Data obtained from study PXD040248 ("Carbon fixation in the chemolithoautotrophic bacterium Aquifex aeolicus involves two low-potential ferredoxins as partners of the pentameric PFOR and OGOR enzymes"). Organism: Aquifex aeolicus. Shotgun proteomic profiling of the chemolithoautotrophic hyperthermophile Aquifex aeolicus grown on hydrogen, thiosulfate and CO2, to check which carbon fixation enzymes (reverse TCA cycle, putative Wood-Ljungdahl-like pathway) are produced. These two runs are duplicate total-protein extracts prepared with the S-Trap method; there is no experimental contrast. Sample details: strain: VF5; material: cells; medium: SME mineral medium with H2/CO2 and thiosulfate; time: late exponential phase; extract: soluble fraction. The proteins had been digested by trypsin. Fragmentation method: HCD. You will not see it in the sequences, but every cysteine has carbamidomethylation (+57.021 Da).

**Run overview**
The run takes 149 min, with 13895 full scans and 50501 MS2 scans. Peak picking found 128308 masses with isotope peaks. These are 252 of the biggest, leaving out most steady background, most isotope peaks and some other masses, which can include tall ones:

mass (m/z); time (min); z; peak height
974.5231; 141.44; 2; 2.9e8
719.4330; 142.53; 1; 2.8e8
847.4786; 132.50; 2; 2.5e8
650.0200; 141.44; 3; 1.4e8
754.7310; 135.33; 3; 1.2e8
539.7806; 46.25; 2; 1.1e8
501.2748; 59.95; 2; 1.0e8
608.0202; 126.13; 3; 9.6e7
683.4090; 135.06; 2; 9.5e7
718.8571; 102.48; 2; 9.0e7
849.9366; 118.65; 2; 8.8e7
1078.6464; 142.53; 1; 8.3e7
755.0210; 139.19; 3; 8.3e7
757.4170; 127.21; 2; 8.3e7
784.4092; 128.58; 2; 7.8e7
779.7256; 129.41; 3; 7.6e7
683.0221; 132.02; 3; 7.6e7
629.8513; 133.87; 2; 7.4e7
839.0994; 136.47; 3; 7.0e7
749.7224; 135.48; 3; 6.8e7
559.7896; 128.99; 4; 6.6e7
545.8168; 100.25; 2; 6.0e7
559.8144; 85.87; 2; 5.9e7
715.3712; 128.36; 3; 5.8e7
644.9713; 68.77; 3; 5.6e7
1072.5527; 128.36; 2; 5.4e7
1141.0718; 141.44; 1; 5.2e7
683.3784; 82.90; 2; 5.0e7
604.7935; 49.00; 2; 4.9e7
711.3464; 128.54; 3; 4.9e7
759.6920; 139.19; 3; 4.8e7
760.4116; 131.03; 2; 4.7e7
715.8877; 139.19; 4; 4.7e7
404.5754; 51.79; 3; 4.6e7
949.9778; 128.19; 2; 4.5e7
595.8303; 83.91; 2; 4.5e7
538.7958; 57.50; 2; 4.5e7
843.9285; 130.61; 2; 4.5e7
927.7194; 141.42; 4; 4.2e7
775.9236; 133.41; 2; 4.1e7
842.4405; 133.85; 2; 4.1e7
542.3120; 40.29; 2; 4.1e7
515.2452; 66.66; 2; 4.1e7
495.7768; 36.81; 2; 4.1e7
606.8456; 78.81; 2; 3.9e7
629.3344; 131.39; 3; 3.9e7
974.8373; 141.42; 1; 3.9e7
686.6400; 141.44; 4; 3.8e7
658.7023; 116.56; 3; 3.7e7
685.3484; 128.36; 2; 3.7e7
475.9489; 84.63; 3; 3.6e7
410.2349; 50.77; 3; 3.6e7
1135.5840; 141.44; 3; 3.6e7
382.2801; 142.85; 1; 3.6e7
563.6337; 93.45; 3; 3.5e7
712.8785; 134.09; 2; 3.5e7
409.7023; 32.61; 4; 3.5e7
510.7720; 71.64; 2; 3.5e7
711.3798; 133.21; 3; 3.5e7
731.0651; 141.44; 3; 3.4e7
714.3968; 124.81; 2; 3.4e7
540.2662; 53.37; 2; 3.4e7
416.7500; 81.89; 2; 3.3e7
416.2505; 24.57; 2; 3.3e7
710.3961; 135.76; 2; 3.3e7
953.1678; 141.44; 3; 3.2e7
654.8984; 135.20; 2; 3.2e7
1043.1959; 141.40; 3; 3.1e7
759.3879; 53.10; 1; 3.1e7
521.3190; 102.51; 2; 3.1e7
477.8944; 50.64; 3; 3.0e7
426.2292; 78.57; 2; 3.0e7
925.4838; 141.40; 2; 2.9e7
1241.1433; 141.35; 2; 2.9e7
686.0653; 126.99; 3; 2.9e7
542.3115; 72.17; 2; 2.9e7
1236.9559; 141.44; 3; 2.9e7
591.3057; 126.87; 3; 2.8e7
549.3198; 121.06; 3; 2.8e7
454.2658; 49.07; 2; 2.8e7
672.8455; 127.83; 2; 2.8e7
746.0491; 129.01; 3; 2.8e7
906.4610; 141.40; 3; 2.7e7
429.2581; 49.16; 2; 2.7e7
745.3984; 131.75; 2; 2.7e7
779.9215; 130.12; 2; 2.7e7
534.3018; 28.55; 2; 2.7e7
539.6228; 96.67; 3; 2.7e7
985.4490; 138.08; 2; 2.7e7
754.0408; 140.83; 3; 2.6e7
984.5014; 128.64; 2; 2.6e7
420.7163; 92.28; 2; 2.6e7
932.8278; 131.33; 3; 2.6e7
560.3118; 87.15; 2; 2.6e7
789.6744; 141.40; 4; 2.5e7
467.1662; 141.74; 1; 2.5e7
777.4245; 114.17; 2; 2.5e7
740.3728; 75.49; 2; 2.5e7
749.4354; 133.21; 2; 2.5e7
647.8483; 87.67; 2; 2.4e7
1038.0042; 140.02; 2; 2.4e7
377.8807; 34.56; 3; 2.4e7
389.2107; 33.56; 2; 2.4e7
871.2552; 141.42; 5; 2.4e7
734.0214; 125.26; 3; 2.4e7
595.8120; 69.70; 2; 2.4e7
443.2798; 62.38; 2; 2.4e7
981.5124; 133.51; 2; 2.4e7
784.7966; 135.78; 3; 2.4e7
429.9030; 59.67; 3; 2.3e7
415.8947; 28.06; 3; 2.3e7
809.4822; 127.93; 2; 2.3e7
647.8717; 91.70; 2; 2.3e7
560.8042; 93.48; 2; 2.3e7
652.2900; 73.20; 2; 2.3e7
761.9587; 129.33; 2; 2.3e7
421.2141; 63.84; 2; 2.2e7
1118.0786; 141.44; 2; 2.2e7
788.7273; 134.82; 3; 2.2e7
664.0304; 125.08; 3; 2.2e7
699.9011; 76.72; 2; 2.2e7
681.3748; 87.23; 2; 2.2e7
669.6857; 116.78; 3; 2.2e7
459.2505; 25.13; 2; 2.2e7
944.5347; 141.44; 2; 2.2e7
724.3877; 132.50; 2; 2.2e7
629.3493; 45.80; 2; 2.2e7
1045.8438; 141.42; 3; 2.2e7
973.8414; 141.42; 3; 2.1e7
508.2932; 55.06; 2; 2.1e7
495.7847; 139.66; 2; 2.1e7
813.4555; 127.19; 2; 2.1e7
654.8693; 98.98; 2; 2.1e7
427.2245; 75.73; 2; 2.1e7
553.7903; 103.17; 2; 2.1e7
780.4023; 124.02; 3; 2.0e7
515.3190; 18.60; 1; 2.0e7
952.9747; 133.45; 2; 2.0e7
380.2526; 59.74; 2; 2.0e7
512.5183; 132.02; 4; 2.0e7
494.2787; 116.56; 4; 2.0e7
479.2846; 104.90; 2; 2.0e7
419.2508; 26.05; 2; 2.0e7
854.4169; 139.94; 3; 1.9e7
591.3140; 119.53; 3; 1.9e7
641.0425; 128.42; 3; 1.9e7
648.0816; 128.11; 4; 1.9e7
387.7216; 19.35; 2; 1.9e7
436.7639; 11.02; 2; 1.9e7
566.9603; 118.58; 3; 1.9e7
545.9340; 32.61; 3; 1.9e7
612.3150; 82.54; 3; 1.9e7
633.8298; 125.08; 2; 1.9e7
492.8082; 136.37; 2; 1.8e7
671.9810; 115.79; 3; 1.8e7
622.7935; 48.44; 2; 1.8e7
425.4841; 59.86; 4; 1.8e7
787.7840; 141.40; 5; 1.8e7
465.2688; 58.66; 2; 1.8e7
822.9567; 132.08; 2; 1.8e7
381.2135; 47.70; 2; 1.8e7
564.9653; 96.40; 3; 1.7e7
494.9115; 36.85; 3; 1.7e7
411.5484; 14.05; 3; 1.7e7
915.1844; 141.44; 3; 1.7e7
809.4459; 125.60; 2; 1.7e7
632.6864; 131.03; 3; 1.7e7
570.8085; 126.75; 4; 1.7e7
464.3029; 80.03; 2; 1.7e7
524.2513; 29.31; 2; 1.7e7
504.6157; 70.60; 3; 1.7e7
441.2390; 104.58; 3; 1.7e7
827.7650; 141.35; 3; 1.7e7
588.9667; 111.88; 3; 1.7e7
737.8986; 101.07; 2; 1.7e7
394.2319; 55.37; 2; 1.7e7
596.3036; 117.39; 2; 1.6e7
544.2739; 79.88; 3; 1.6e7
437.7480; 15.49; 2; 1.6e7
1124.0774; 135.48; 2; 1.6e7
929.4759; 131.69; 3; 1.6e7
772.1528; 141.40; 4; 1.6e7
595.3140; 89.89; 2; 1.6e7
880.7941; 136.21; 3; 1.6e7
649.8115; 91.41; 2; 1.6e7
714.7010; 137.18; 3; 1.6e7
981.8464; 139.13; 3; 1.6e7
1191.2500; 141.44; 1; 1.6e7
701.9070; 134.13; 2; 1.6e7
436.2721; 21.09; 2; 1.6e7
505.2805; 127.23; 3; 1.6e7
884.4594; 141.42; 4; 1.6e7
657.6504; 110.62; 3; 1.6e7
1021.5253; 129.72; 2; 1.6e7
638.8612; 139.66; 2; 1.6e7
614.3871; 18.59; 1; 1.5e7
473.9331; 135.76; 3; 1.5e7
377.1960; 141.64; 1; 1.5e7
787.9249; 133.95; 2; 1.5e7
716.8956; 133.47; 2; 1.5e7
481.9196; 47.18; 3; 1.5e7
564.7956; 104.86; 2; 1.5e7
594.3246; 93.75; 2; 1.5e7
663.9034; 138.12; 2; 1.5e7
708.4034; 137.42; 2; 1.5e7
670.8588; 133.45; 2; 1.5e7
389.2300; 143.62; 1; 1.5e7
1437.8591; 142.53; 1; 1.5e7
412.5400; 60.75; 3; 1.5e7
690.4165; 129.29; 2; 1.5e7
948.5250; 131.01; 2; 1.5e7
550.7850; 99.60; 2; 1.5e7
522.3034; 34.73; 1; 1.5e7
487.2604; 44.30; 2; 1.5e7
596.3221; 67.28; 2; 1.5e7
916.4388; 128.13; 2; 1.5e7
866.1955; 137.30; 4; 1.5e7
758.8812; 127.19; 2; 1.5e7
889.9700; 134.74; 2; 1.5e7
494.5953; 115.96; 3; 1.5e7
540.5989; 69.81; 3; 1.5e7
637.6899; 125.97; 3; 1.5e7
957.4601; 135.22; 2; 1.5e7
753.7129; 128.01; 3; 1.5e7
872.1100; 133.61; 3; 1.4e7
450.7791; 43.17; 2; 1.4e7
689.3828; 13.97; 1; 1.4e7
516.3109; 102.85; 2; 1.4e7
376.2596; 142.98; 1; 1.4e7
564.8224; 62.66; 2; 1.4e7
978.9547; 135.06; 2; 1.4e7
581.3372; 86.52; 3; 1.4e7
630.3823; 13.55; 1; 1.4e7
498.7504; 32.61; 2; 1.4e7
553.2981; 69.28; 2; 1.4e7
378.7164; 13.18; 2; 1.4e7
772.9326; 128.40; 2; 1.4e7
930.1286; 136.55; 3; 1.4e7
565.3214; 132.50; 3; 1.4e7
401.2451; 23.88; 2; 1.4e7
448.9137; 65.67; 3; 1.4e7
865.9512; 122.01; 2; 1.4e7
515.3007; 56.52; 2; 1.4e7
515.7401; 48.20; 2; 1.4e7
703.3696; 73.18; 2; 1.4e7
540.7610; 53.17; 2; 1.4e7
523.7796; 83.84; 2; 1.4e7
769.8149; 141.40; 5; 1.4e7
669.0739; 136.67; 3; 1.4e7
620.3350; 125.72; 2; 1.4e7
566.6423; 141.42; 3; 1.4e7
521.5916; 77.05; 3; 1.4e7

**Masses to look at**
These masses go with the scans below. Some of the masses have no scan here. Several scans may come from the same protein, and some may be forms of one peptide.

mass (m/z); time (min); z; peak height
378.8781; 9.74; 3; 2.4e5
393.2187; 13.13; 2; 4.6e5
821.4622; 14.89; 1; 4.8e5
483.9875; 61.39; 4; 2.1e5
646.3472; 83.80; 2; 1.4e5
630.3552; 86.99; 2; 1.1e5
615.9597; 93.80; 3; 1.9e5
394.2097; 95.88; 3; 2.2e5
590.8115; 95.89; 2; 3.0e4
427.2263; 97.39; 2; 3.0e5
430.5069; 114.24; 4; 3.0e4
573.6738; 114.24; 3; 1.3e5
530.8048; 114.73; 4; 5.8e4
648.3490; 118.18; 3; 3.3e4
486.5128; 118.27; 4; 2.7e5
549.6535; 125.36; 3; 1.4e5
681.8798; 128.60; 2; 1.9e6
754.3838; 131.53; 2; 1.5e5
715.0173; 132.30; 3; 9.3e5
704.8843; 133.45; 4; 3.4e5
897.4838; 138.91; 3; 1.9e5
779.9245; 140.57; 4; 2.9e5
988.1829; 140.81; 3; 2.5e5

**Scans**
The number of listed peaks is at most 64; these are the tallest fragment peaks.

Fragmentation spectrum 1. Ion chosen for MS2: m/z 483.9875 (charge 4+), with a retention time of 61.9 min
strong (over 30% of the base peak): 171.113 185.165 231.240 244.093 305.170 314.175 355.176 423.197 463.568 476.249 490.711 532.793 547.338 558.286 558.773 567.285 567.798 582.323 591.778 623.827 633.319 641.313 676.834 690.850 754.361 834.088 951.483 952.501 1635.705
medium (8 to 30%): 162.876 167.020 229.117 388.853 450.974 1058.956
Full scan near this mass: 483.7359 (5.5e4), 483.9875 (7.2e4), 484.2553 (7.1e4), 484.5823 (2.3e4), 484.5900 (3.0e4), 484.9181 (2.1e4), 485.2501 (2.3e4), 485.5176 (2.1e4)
Peak identities:
314.175 → y5++
952.501 → y8+ +PLD
558.286 → y9++ +Y
244.093 → b2+ +DQ
490.711 → b8++
305.170 → y5-H2O++
Possible sequences: {"DQGEHHIYPLDEHTLK isolated at M+1": 0.85}
Source protein: CC-adding tRNA nucleotidyltransferase (aq_2158, O67911)

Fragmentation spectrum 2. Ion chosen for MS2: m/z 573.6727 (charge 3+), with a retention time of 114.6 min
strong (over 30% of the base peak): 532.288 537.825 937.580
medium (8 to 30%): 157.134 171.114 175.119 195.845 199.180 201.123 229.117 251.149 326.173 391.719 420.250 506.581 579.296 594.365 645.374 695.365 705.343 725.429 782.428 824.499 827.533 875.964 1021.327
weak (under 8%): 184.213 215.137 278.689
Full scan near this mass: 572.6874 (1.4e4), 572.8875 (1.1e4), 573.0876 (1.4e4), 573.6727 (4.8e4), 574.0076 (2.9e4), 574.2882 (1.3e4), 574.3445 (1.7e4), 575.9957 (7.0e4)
Peak identities:
175.119 → y1+ +R
532.288 → y4+ +PPY
645.374 → y5+ +L
782.428 → y6+ +H
391.719 → y6++
725.429 → b7+
824.499 → b8+ +V
937.580 → b9+ +L
537.825 → b10++ +H
594.365 → b11++ +L
215.137 → TI internal
251.149 → LH internal
Possible sequences: {"RPTIASVVLHLPPYR": 0.90}
Source protein: CC-adding tRNA nucleotidyltransferase (aq_2158, O67911)

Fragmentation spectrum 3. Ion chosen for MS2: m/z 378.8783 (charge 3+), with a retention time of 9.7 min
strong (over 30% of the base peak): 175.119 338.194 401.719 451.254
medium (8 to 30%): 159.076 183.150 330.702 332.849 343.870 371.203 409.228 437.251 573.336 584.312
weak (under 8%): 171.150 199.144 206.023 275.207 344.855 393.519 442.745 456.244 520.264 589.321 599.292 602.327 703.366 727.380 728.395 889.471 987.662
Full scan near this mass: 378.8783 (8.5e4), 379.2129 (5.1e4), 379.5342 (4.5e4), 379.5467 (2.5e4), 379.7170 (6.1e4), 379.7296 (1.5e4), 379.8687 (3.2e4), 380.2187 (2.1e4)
Peak identities: none made
Possible sequences: not identified

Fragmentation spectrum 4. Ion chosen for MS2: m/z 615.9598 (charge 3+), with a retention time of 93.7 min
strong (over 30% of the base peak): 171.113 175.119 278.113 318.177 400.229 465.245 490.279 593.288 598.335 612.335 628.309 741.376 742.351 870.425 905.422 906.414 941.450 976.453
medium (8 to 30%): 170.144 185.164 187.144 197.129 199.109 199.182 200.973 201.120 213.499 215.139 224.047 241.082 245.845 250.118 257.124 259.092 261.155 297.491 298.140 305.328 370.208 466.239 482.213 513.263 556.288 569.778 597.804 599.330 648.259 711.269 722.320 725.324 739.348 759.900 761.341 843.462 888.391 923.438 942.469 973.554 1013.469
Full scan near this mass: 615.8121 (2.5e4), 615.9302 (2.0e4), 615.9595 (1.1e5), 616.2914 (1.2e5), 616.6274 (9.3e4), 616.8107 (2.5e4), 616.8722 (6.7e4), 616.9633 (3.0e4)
Peak identities:
261.155 → y2+ +NK
318.177 → y3+ +G
465.245 → y4+ +F
628.309 → y5+ +Y
742.351 → y6+ +N
905.422 → y7+ +Y
976.453 → y8+ +A
513.263 → b5+
612.335 → b6+ +V
741.376 → b7+ +E
870.425 → b8+ +E
941.450 → b9+ +A
725.324 → y6-NH3+
888.391 → y7-NH3+
923.438 → b9-H2O+
241.082 → EE-H2O internal
250.118 → YN-CO internal
259.092 → EE internal
278.113 → YN internal
298.140 → PAE internal
Possible sequences: {"KPAESVEEAYNYFGNK": 0.99}
Source protein: L-threonylcarbamoyladenylate synthase (aq_651, O66889)

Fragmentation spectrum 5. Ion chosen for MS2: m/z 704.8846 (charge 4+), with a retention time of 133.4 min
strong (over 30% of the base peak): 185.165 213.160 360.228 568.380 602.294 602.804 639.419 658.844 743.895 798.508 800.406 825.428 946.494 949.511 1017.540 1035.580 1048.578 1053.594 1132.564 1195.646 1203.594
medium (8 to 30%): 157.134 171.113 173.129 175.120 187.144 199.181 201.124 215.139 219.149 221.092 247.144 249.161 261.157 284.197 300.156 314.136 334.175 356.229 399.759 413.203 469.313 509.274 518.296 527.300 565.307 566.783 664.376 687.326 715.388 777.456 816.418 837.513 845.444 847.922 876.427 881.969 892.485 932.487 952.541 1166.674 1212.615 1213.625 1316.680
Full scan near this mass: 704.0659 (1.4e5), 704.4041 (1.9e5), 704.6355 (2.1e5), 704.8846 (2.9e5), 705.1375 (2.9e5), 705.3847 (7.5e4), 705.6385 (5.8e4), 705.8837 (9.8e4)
Peak identities:
175.120 → y1+ +R
845.444 → y7+
946.494 → y8+ +T
1017.540 → y9+ +A
509.274 → y9++
1132.564 → y10+ +D
566.783 → y10++
1203.594 → y11+ +A
1316.680 → y12+ +L
658.844 → y12++
715.388 → y13++ +I
743.895 → y14++ +G
825.428 → y15++ +Y
881.969 → y16++ +L
932.487 → y17++ +T
356.229 → b4+
469.313 → b5+ +I
568.380 → b6+ +V
639.419 → b7+ +A
837.513 → b9+ +PT
952.541 → b10+ +D
1053.594 → b11+ +T
527.300 → b11++
1166.674 → b12+ +L
816.418 → y15-H2O++
360.228 → b8-NH3++
1035.580 → b11-H2O+
518.296 → b11-H2O++
171.113 → GI internal
185.165 → IV-CO internal
187.144 → TL-CO internal
213.160 → IV internal
215.139 → TL internal
221.092 → YG internal
284.197 → GII internal
300.156 → LAD internal
314.136 → PTD internal
334.175 → LYG internal
Possible sequences: {"KGGIIVAPTDTLYGILADATNEEAVKR isolated at M+1": 0.99}
Source protein: L-threonylcarbamoyladenylate synthase (aq_651, O66889)

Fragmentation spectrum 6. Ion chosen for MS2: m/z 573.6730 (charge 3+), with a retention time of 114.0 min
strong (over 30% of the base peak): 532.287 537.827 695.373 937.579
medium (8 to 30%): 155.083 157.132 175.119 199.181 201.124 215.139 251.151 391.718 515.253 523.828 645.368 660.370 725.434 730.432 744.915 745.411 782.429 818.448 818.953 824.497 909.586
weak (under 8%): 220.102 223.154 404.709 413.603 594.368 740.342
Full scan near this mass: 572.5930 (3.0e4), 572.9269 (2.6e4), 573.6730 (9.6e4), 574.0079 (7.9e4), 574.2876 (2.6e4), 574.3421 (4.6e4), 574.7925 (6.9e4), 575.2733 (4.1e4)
Same precursor as scan 2. Shared peaks include that scan's b9+, b10++, b11++, y1+, y4+, y5+, y6+ and y6++.
Peak identities:
175.119 → y1+ +R
532.287 → y4+ +PPY
645.368 → y5+ +L
782.429 → y6+ +H
391.718 → y6++
725.434 → b7+
824.497 → b8+ +V
937.579 → b9+ +L
537.827 → b10++ +H
594.368 → b11++ +L
515.253 → y4-NH3+
909.586 → a9+
215.139 → TI internal
223.154 → LH-CO internal
251.151 → LH internal
Possible sequences: {"RPTIASVVLHLPPYR": 0.90}
Source protein: CC-adding tRNA nucleotidyltransferase (aq_2158, O67911)

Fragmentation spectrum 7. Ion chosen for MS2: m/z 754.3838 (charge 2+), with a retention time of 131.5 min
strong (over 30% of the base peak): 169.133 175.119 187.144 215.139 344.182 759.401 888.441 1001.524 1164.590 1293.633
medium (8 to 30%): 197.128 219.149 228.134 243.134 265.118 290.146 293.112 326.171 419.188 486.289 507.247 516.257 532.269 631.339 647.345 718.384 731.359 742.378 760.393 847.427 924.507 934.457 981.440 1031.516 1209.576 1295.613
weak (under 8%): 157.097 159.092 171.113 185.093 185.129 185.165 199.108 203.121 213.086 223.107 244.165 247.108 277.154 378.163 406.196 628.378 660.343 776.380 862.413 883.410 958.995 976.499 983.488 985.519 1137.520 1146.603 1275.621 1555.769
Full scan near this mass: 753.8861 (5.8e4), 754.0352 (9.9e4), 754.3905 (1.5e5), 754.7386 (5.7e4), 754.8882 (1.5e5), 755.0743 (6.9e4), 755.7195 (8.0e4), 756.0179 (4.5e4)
Peak identities:
175.119 → y1+ +R
290.146 → y2+ +D
419.188 → y3+ +E
532.269 → y4+ +I
631.339 → y5+ +V
759.401 → y6+ +Q
888.441 → y7+ +E
1001.524 → y8+ +L
1164.590 → y9+ +Y
1293.633 → y10+ +E
215.139 → b2+ +TL
344.182 → b3+ +E
507.247 → b4+ +Y
976.499 → b8+
742.378 → y6-NH3+
1275.621 → y10-H2O+
197.128 → b2-H2O+
326.171 → b3-H2O+
731.359 → b6-H2O+
187.144 → a2+
228.134 → QV internal
243.134 → LE internal
265.118 → EY-CO internal
277.154 → YL internal
293.112 → EY internal
406.196 → LEY internal
Possible sequences: {"TLEYLEQVIEDR": 0.99}
Source protein: CC-adding tRNA nucleotidyltransferase (aq_2158, O67911)

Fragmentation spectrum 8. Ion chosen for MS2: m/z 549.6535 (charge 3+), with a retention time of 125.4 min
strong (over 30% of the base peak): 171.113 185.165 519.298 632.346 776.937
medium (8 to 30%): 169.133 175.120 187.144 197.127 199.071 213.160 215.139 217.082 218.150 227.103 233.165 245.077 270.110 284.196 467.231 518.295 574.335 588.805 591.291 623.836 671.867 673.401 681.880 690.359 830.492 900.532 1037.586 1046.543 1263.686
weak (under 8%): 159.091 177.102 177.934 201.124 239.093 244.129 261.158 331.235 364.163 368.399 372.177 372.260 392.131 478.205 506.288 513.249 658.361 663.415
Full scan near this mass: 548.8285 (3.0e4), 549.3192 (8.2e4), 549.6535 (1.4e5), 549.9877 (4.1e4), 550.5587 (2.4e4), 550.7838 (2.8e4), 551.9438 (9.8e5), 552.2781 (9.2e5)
Peak identities:
218.150 → y2+ +AK
331.235 → y3+ +L
574.335 → y5+ +GW
673.401 → y6+ +V
900.532 → y8+ +NI
1037.586 → y9+ +H
519.298 → y9++
1263.686 → y11+ +PE
632.346 → y11++
681.880 → y12++ +V
171.113 → b2+ +AV
284.196 → b3+ +I
658.361 → b12++
201.124 → y2-NH3+
623.836 → y11-NH3++
169.133 → VP-CO internal
185.165 → VI-CO internal
197.127 → VP internal
213.160 → VI internal
227.103 → PE internal
364.163 → PEH internal
478.205 → PEHN internal
591.291 → PEHNI internal
690.359 → PEHNIV internal
159.091 → immonium W
Possible sequences: {"AVIVPEHNIVGWLAK isolated at M+1": 0.90}
Source protein: Ferredoxin oxidoreductase alpha subunit (forA2, O67229)

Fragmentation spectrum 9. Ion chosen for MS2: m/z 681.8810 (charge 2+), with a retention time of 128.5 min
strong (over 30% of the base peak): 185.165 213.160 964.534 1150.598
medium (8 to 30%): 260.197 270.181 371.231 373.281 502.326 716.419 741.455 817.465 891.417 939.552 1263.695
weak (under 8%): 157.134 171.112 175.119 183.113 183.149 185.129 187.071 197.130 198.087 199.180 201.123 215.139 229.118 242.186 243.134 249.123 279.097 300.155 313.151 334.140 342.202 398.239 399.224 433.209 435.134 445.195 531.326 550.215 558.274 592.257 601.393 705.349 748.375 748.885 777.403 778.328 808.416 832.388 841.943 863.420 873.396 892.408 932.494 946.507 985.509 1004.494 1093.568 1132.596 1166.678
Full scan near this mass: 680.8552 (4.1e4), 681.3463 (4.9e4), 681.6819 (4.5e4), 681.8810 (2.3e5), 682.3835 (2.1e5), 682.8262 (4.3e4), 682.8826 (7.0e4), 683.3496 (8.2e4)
Peak identities:
260.197 → y2+ +LK
373.281 → y3+ +L
502.326 → y4+ +E
601.393 → y5+ +V
716.419 → y6+ +D
817.465 → y7+ +T
964.534 → y8+ +F
1093.568 → y9+ +E
1150.598 → y10+ +G
213.160 → b2+ +VL
270.181 → b3+ +G
399.224 → b4+ +E
1132.596 → y10-H2O+
185.165 → a2+
242.186 → a3+
371.231 → a4+
171.112 → LG internal
187.071 → GE internal
201.123 → VE-CO internal
215.139 → EL-CO internal
229.118 → VE internal
243.134 → EL internal
249.123 → FT internal
300.155 → LGE internal
334.140 → GEF internal
342.202 → VEL internal
445.195 → TDVE internal
Possible sequences: {"VLGEFTDVELLK": 0.99}
Source protein: CC-adding tRNA nucleotidyltransferase (aq_2158, O67911)

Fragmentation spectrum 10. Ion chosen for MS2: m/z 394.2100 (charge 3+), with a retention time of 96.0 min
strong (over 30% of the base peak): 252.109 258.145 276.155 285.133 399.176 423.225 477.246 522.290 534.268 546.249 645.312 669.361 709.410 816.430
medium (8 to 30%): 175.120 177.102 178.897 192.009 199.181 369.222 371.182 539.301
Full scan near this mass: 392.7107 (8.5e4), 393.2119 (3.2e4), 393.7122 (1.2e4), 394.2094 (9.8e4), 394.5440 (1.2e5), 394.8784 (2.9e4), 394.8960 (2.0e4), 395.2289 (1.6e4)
Peak identities:
276.155 → y2+ +EK
423.225 → y3+ +F
522.290 → y4+ +V
669.361 → y5+ +F
816.430 → y6+ +F
477.246 → y7++ +H
534.268 → y9++ +GG
258.145 → y2-H2O+
252.109 → GGH internal
285.133 → HF internal
399.176 → GGHF internal
Possible sequences: {"IGGHFFVFEK": 0.99}
Source protein: CC-adding tRNA nucleotidyltransferase (aq_2158, O67911)

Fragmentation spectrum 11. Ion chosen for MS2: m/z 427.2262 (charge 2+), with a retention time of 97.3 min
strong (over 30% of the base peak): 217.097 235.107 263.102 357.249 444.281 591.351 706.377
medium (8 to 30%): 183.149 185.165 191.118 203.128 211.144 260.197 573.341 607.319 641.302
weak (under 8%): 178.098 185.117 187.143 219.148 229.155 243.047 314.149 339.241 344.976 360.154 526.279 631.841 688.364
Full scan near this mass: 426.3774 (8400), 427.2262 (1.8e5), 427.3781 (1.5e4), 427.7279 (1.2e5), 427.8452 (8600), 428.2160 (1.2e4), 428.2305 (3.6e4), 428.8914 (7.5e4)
Peak identities:
260.197 → y2+ +LK
357.249 → y3+ +P
444.281 → y4+ +S
591.351 → y5+ +F
706.377 → y6+ +D
263.102 → b2+ +FD
339.241 → y3-H2O+
573.341 → y5-H2O+
688.364 → y6-H2O+
235.107 → a2+
183.149 → PL-CO internal
211.144 → PL internal
Possible sequences: {"FDFSPLK": 0.99}
Source protein: CC-adding tRNA nucleotidyltransferase (aq_2158, O67911)

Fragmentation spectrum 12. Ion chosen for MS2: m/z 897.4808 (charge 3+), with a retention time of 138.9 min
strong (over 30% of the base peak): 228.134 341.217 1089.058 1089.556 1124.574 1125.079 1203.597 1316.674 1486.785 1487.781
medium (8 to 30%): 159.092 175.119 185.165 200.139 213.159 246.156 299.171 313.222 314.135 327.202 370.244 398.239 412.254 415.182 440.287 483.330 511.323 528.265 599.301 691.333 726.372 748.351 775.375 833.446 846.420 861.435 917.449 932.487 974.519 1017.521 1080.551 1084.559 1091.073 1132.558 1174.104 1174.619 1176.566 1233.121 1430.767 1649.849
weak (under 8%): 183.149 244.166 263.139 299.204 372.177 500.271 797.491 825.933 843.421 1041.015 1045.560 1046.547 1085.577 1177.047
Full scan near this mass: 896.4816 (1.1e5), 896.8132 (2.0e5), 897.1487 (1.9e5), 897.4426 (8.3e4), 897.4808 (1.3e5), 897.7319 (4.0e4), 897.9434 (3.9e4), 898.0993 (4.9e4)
Peak identities:
175.119 → y1+ +R
1132.558 → y10+
1203.597 → y11+ +A
1316.674 → y12+ +L
1486.785 → y14+ +GI
1649.849 → y15+ +Y
932.487 → y17++ +TL
1089.058 → y20++ +PTD
1124.574 → y21++ +A
1174.104 → y22++ +V
228.134 → b3+ +GGI
341.217 → b4+ +I
440.287 → b5+ +V
511.323 → b6+ +A
1080.551 → y20-NH3++
200.139 → a3+
313.222 → a4+
483.330 → a6+
185.165 → IV-CO internal
213.159 → IV internal
314.135 → PTD internal
415.182 → PTDT internal
528.265 → PTDTL internal
691.333 → PTDTLY internal
1089.556 → y20++ isotope
1125.079 → y21++ isotope
1487.781 → y14+ isotope
Possible sequences: {"GGIIVAPTDTLYGILADATNEEAVKR isolated at M+3": 0.90}
Source protein: L-threonylcarbamoyladenylate synthase (aq_651, O66889)

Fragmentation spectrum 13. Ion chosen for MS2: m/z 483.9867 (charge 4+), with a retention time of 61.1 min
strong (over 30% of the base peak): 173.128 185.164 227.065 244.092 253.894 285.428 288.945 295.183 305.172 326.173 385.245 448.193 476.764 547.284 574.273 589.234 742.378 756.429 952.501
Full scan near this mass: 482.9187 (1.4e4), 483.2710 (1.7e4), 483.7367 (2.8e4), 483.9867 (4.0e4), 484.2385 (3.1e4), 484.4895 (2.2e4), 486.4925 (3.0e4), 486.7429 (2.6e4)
Peak identities:
742.378 → y6+
952.501 → y8+ +PL
476.764 → y8++
244.092 → b2+ +DQ
305.172 → y5-H2O++
227.065 → b2-NH3+
326.173 → PLD internal
Possible sequences: {"DQGEHHIYPLDEHTLK isolated at M+1": 0.60}
Source protein: CC-adding tRNA nucleotidyltransferase (aq_2158, O67911), if the peptide is right

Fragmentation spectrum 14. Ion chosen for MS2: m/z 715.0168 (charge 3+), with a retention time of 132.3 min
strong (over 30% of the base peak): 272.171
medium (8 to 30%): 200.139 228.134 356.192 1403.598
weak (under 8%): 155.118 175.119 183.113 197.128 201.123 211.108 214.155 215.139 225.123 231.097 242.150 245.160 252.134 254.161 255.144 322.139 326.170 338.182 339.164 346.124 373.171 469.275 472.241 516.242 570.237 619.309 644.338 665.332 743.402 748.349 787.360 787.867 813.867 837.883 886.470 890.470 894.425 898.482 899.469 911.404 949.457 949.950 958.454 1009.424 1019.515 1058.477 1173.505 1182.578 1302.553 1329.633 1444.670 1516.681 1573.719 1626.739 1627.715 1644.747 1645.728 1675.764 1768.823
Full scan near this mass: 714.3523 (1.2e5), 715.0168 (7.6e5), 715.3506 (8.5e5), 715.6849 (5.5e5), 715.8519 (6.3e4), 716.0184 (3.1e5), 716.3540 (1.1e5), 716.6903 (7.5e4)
Peak identities:
175.119 → y1+ +R
272.171 → y2+ +P
516.242 → y4+ +ED
644.338 → y5+ +K
743.402 → y6+ +V
890.470 → y7+ +F
1019.515 → y8+ +E
1182.578 → y9+ +Y
1329.633 → y10+ +F
665.332 → y10++
1444.670 → y11+ +D
1573.719 → y12+ +E
787.360 → y12++
837.883 → y13++ +T
894.425 → y14++ +L
958.454 → y15++ +Q
228.134 → b2+ +NL
356.192 → b3+ +Q
469.275 → b4+ +L
254.161 → y2-H2O+
255.144 → y2-NH3+
949.457 → y15-H2O++
949.950 → y15-NH3++
211.108 → b2-NH3+
338.182 → b3-H2O+
339.164 → b3-NH3+
200.139 → a2+
197.128 → LT-H2O internal
214.155 → LQ-CO internal
215.139 → LT internal
231.097 → TE internal
242.150 → LQ internal
346.124 → TED internal
373.171 → KED internal
472.241 → QLTE internal
787.867 → y12++ isotope
Possible sequences: {"NLQLTEDFYEFVKEDPR": 0.99}
Source protein: CC-adding tRNA nucleotidyltransferase (aq_2158, O67911)

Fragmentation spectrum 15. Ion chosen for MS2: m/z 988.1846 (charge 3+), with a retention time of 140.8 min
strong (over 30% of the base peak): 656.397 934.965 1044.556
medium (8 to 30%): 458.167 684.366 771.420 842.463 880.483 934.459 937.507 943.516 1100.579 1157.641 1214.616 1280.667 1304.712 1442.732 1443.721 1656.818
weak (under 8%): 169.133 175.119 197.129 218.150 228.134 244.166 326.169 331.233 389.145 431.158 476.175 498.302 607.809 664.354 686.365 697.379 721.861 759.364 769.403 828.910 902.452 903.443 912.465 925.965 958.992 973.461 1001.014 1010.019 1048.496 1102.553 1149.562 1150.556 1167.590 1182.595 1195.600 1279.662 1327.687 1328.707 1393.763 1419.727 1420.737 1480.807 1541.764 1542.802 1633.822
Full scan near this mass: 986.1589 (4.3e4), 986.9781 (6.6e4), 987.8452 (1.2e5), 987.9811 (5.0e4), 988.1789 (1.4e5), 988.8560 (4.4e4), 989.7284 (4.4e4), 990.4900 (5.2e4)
Peak identities:
218.150 → y2+ +AK
331.233 → y3+ +L
656.397 → y6+ +PVE
771.420 → y7+ +D
842.463 → y8+ +A
943.516 → y9+ +T
1044.556 → y10+ +T
1157.641 → y11+ +L
1304.712 → y12+ +F
1419.727 → y13+ +D
1633.822 → y15+ +DV
498.302 → b4+
684.366 → b6+ +GE
880.483 → b8+ +PV
937.507 → b9+ +G
1100.579 → b10+ +Y
1214.616 → b11+ +N
607.809 → b11++
1327.687 → b12+ +I
664.354 → b12++
1442.732 → b13+ +D
721.861 → b13++
1656.818 → b15+ +VD
828.910 → b15++
902.452 → b16++ +F
958.992 → b17++ +L
1279.662 → y24-H2O++
1001.014 → b18-NH3++
169.133 → PV-CO internal
197.129 → PV internal
228.134 → NI internal
326.169 → EPV internal
1420.737 → y13+ isotope
Possible sequences: {"DRILGEPVGYNIDVDFLTTADPVELAK isolated at M+2": 0.99}
Source protein: CC-adding tRNA nucleotidyltransferase (aq_2158, O67911)

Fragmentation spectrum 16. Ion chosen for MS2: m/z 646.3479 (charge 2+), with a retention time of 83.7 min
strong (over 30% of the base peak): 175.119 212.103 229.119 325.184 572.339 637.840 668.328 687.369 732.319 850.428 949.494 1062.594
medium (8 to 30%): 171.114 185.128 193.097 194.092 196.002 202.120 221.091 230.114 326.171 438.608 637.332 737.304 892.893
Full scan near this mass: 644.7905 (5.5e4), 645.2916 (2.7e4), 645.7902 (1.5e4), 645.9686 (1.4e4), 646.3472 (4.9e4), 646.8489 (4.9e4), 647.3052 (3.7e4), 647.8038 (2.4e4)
Peak identities:
572.339 → y6+
687.369 → y7+ +D
850.428 → y8+ +Y
949.494 → y9+ +V
1062.594 → y10+ +I
230.114 → b2+ +QT
212.103 → b2-H2O+
325.184 → b3-H2O+
326.171 → b3-NH3+
202.120 → a2+
637.332 → parent-H2O++
637.840 → parent-NH3++
171.114 → GI internal
Possible sequences: {"QTIVYDPTGGIK": 0.90}
Source protein: CC-adding tRNA nucleotidyltransferase (aq_2158, O67911)

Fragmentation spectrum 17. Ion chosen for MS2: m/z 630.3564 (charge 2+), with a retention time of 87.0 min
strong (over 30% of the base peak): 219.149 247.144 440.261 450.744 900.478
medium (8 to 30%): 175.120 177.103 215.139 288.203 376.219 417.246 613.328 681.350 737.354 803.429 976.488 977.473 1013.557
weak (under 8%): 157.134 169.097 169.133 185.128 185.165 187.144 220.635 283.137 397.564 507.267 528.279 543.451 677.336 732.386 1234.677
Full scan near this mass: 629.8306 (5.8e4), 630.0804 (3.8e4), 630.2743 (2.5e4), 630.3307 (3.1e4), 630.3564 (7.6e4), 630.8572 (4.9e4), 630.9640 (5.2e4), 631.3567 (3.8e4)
Peak identities: none made
Possible sequences: no peptide assigned

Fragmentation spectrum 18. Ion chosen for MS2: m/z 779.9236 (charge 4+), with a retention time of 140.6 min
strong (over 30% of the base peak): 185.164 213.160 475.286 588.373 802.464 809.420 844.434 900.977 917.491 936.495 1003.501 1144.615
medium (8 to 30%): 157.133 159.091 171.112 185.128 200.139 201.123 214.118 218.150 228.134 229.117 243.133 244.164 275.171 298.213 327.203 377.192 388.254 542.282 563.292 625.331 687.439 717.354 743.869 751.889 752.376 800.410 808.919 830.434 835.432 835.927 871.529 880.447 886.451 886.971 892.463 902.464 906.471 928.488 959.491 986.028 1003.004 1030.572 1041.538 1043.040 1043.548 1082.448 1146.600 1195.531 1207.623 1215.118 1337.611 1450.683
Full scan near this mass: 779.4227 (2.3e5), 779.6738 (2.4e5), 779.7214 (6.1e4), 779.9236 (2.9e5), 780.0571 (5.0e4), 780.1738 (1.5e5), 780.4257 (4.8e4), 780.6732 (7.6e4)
Peak identities:
218.150 → y2+ +AK
275.171 → y3+ +G
388.254 → y4+ +I
475.286 → y5+ +S
588.373 → y6+ +L
687.439 → y7+ +V
802.464 → y8+ +D
917.491 → y9+ +D
1030.572 → y10+ +L
1144.615 → y11+ +N
185.128 → b2+ +AL
298.213 → b3+ +I
542.282 → b5+ +ED
751.889 → b13++
808.919 → b14++ +N
844.434 → b15++ +A
563.292 → b15+++
900.977 → b16++ +I
936.495 → b17++ +A
986.028 → b18++ +V
1043.040 → b19++ +N
200.139 → y2-H2O+
201.123 → y2-NH3+
800.410 → b14-NH3++
835.432 → b15-H2O++
835.927 → b15-NH3++
892.463 → b16-NH3++
157.133 → a2+
171.112 → AV internal
185.164 → VL-CO internal
213.160 → VL internal
214.118 → VN internal
228.134 → NL internal
229.117 → DL internal
243.133 → IE internal
327.203 → VNL internal
809.420 → b14++ isotope
1043.548 → b19++ isotope
Possible sequences: {"ALIEDLKERDFTANAIAVNLDDVLSIGAK isolated at M+2": 0.99}
Source protein: CC-adding tRNA nucleotidyltransferase (aq_2158, O67911)

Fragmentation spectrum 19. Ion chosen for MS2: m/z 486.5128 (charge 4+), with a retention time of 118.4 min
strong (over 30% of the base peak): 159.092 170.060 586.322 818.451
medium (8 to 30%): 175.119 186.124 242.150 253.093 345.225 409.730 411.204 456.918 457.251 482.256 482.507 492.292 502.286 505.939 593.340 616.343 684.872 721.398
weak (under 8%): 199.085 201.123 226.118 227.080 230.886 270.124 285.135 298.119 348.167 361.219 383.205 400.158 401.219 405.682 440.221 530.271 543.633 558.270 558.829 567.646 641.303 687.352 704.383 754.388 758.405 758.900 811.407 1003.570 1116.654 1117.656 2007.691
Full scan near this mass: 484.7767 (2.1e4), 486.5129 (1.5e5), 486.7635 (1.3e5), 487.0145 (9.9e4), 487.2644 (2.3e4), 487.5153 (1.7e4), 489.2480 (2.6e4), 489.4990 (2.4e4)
Peak identities:
175.119 → y1+ +R
345.225 → y3+ +AV
492.292 → y4+ +F
593.340 → y5+ +T
721.398 → y6+ +Q
818.451 → y7+ +P
409.730 → y7++
1003.570 → y9+ +GK
502.286 → y9++
1116.654 → y10+ +I
558.829 → y10++
616.343 → y11++ +D
684.872 → y12++ +H
456.918 → y12+++
758.405 → y13++ +F
505.939 → y13+++
543.633 → y14+++ +L
586.322 → y16+++ +GA
401.219 → y7-NH3++
482.256 → parent-NH3++++
186.124 → GK internal
226.118 → PQ internal
242.150 → GAL internal
253.093 → HD internal
285.135 → FH internal
400.158 → FHD internal
159.092 → immonium W
457.251 → y12+++ isotope
482.507 → parent-NH3++++ isotope
758.900 → y13++ isotope
Possible sequences: {"WGALFHDIGKPQTFAVR": 0.99}
Source protein: CC-adding tRNA nucleotidyltransferase (aq_2158, O67911)

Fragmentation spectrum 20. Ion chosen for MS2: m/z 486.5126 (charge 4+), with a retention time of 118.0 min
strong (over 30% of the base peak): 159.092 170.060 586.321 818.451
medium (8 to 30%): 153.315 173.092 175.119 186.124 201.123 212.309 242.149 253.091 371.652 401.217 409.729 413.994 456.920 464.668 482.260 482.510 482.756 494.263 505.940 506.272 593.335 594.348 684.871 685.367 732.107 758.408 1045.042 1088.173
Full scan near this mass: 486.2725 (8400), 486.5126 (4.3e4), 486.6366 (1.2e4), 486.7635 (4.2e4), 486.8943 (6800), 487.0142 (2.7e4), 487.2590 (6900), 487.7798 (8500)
The same precursor as scan 19 and at about the same time. Shared peaks include that scan's y5+, y7+, y7++, y12++, y12+++, y13++, y13+++ and y16+++.
Peak identities:
175.119 → y1+ +R
593.335 → y5+
818.451 → y7+ +PQ
409.729 → y7++
684.871 → y12++
456.920 → y12+++
758.408 → y13++ +F
505.940 → y13+++
586.321 → y16+++ +GAL
401.217 → y7-NH3++
482.260 → parent-NH3++++
186.124 → GK internal
242.149 → GAL internal
253.091 → HD internal
159.092 → immonium W
482.510 → parent-NH3++++ isotope
482.756 → parent-NH3++++ 2nd isotope
506.272 → y13+++ isotope
685.367 → y12++ isotope
Possible sequences: {"WGALFHDIGKPQTFAVR": 0.90}
Source protein: CC-adding tRNA nucleotidyltransferase (aq_2158, O67911)

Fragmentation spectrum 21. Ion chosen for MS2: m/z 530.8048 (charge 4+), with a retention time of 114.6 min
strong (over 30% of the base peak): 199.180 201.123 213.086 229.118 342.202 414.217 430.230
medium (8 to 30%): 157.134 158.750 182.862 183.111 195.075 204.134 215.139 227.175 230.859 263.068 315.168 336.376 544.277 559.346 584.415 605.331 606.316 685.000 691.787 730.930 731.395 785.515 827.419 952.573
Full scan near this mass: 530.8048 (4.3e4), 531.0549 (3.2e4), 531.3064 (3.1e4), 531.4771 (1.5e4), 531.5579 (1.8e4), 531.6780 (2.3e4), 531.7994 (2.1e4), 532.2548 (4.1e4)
Peak identities:
204.134 → y2+ +GK
430.230 → y4+ +PE
544.277 → y5+ +N
827.419 → y8+ +PSV
414.217 → y8++
229.118 → b2+ +DL
342.202 → b3+ +L
315.168 → y3-H2O+
201.123 → a2+
199.180 → LL-CO internal
227.175 → LL internal
Possible sequences: {"DLLSELKKPVVAPSVNPEGK": 0.90}
Source protein: L-threonylcarbamoyladenylate synthase (aq_651, O66889)

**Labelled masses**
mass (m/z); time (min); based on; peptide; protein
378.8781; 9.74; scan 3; unlabelled; -
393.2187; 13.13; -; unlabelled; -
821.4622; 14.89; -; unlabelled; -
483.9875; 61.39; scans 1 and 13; DQGEHHIYPLDEHTLK isolated at M+1; aq_2158
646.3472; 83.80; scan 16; QTIVYDPTGGIK; aq_2158
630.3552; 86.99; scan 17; unlabelled; -
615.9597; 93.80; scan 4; KPAESVEEAYNYFGNK; L-threonylcarbamoyladenylate synthase (O66889)
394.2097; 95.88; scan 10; IGGHFFVFEK; aq_2158
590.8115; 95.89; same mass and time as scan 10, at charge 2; IGGHFFVFEK; aq_2158
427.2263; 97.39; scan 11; FDFSPLK; aq_2158
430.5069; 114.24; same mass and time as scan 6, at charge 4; RPTIASVVLHLPPYR; aq_2158
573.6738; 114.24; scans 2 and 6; RPTIASVVLHLPPYR; aq_2158
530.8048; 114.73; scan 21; DLLSELKKPVVAPSVNPEGK; L-threonylcarbamoyladenylate synthase (O66889)
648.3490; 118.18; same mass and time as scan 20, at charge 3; WGALFHDIGKPQTFAVR; aq_2158
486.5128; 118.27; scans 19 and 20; WGALFHDIGKPQTFAVR; aq_2158
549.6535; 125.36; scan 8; AVIVPEHNIVGWLAK isolated at M+1; forA2
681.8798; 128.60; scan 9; VLGEFTDVELLK; aq_2158
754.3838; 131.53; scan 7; TLEYLEQVIEDR; aq_2158
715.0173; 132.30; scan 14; NLQLTEDFYEFVKEDPR; aq_2158
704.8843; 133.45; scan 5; KGGIIVAPTDTLYGILADATNEEAVKR isolated at M+1; L-threonylcarbamoyladenylate synthase (O66889)
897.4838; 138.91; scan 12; GGIIVAPTDTLYGILADATNEEAVKR isolated at M+3; L-threonylcarbamoyladenylate synthase (O66889)
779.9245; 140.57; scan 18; ALIEDLKERDFTANAIAVNLDDVLSIGAK isolated at M+2; aq_2158
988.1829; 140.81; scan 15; DRILGEPVGYNIDVDFLTTADPVELAK isolated at M+2; aq_2158

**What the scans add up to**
- Scans 1, 2, 6, 7, 9, 10, 11, 14, 15, 16, 18, 19 and 20: 11 peptides of CC-adding tRNA nucleotidyltransferase (aq_2158, O67911). These scans cover residues 46-72, 78-87, 94-108, 111-117, 124-164, 197-213, 264-291 and 308-336 of its 512 residues. Scan 13 may belong here too.
- Scans 4, 5, 12 and 21: 4 peptides of L-threonylcarbamoyladenylate synthase (aq_651, O66889). These scans cover residues 19-45 and 118-153 of its 198 residues.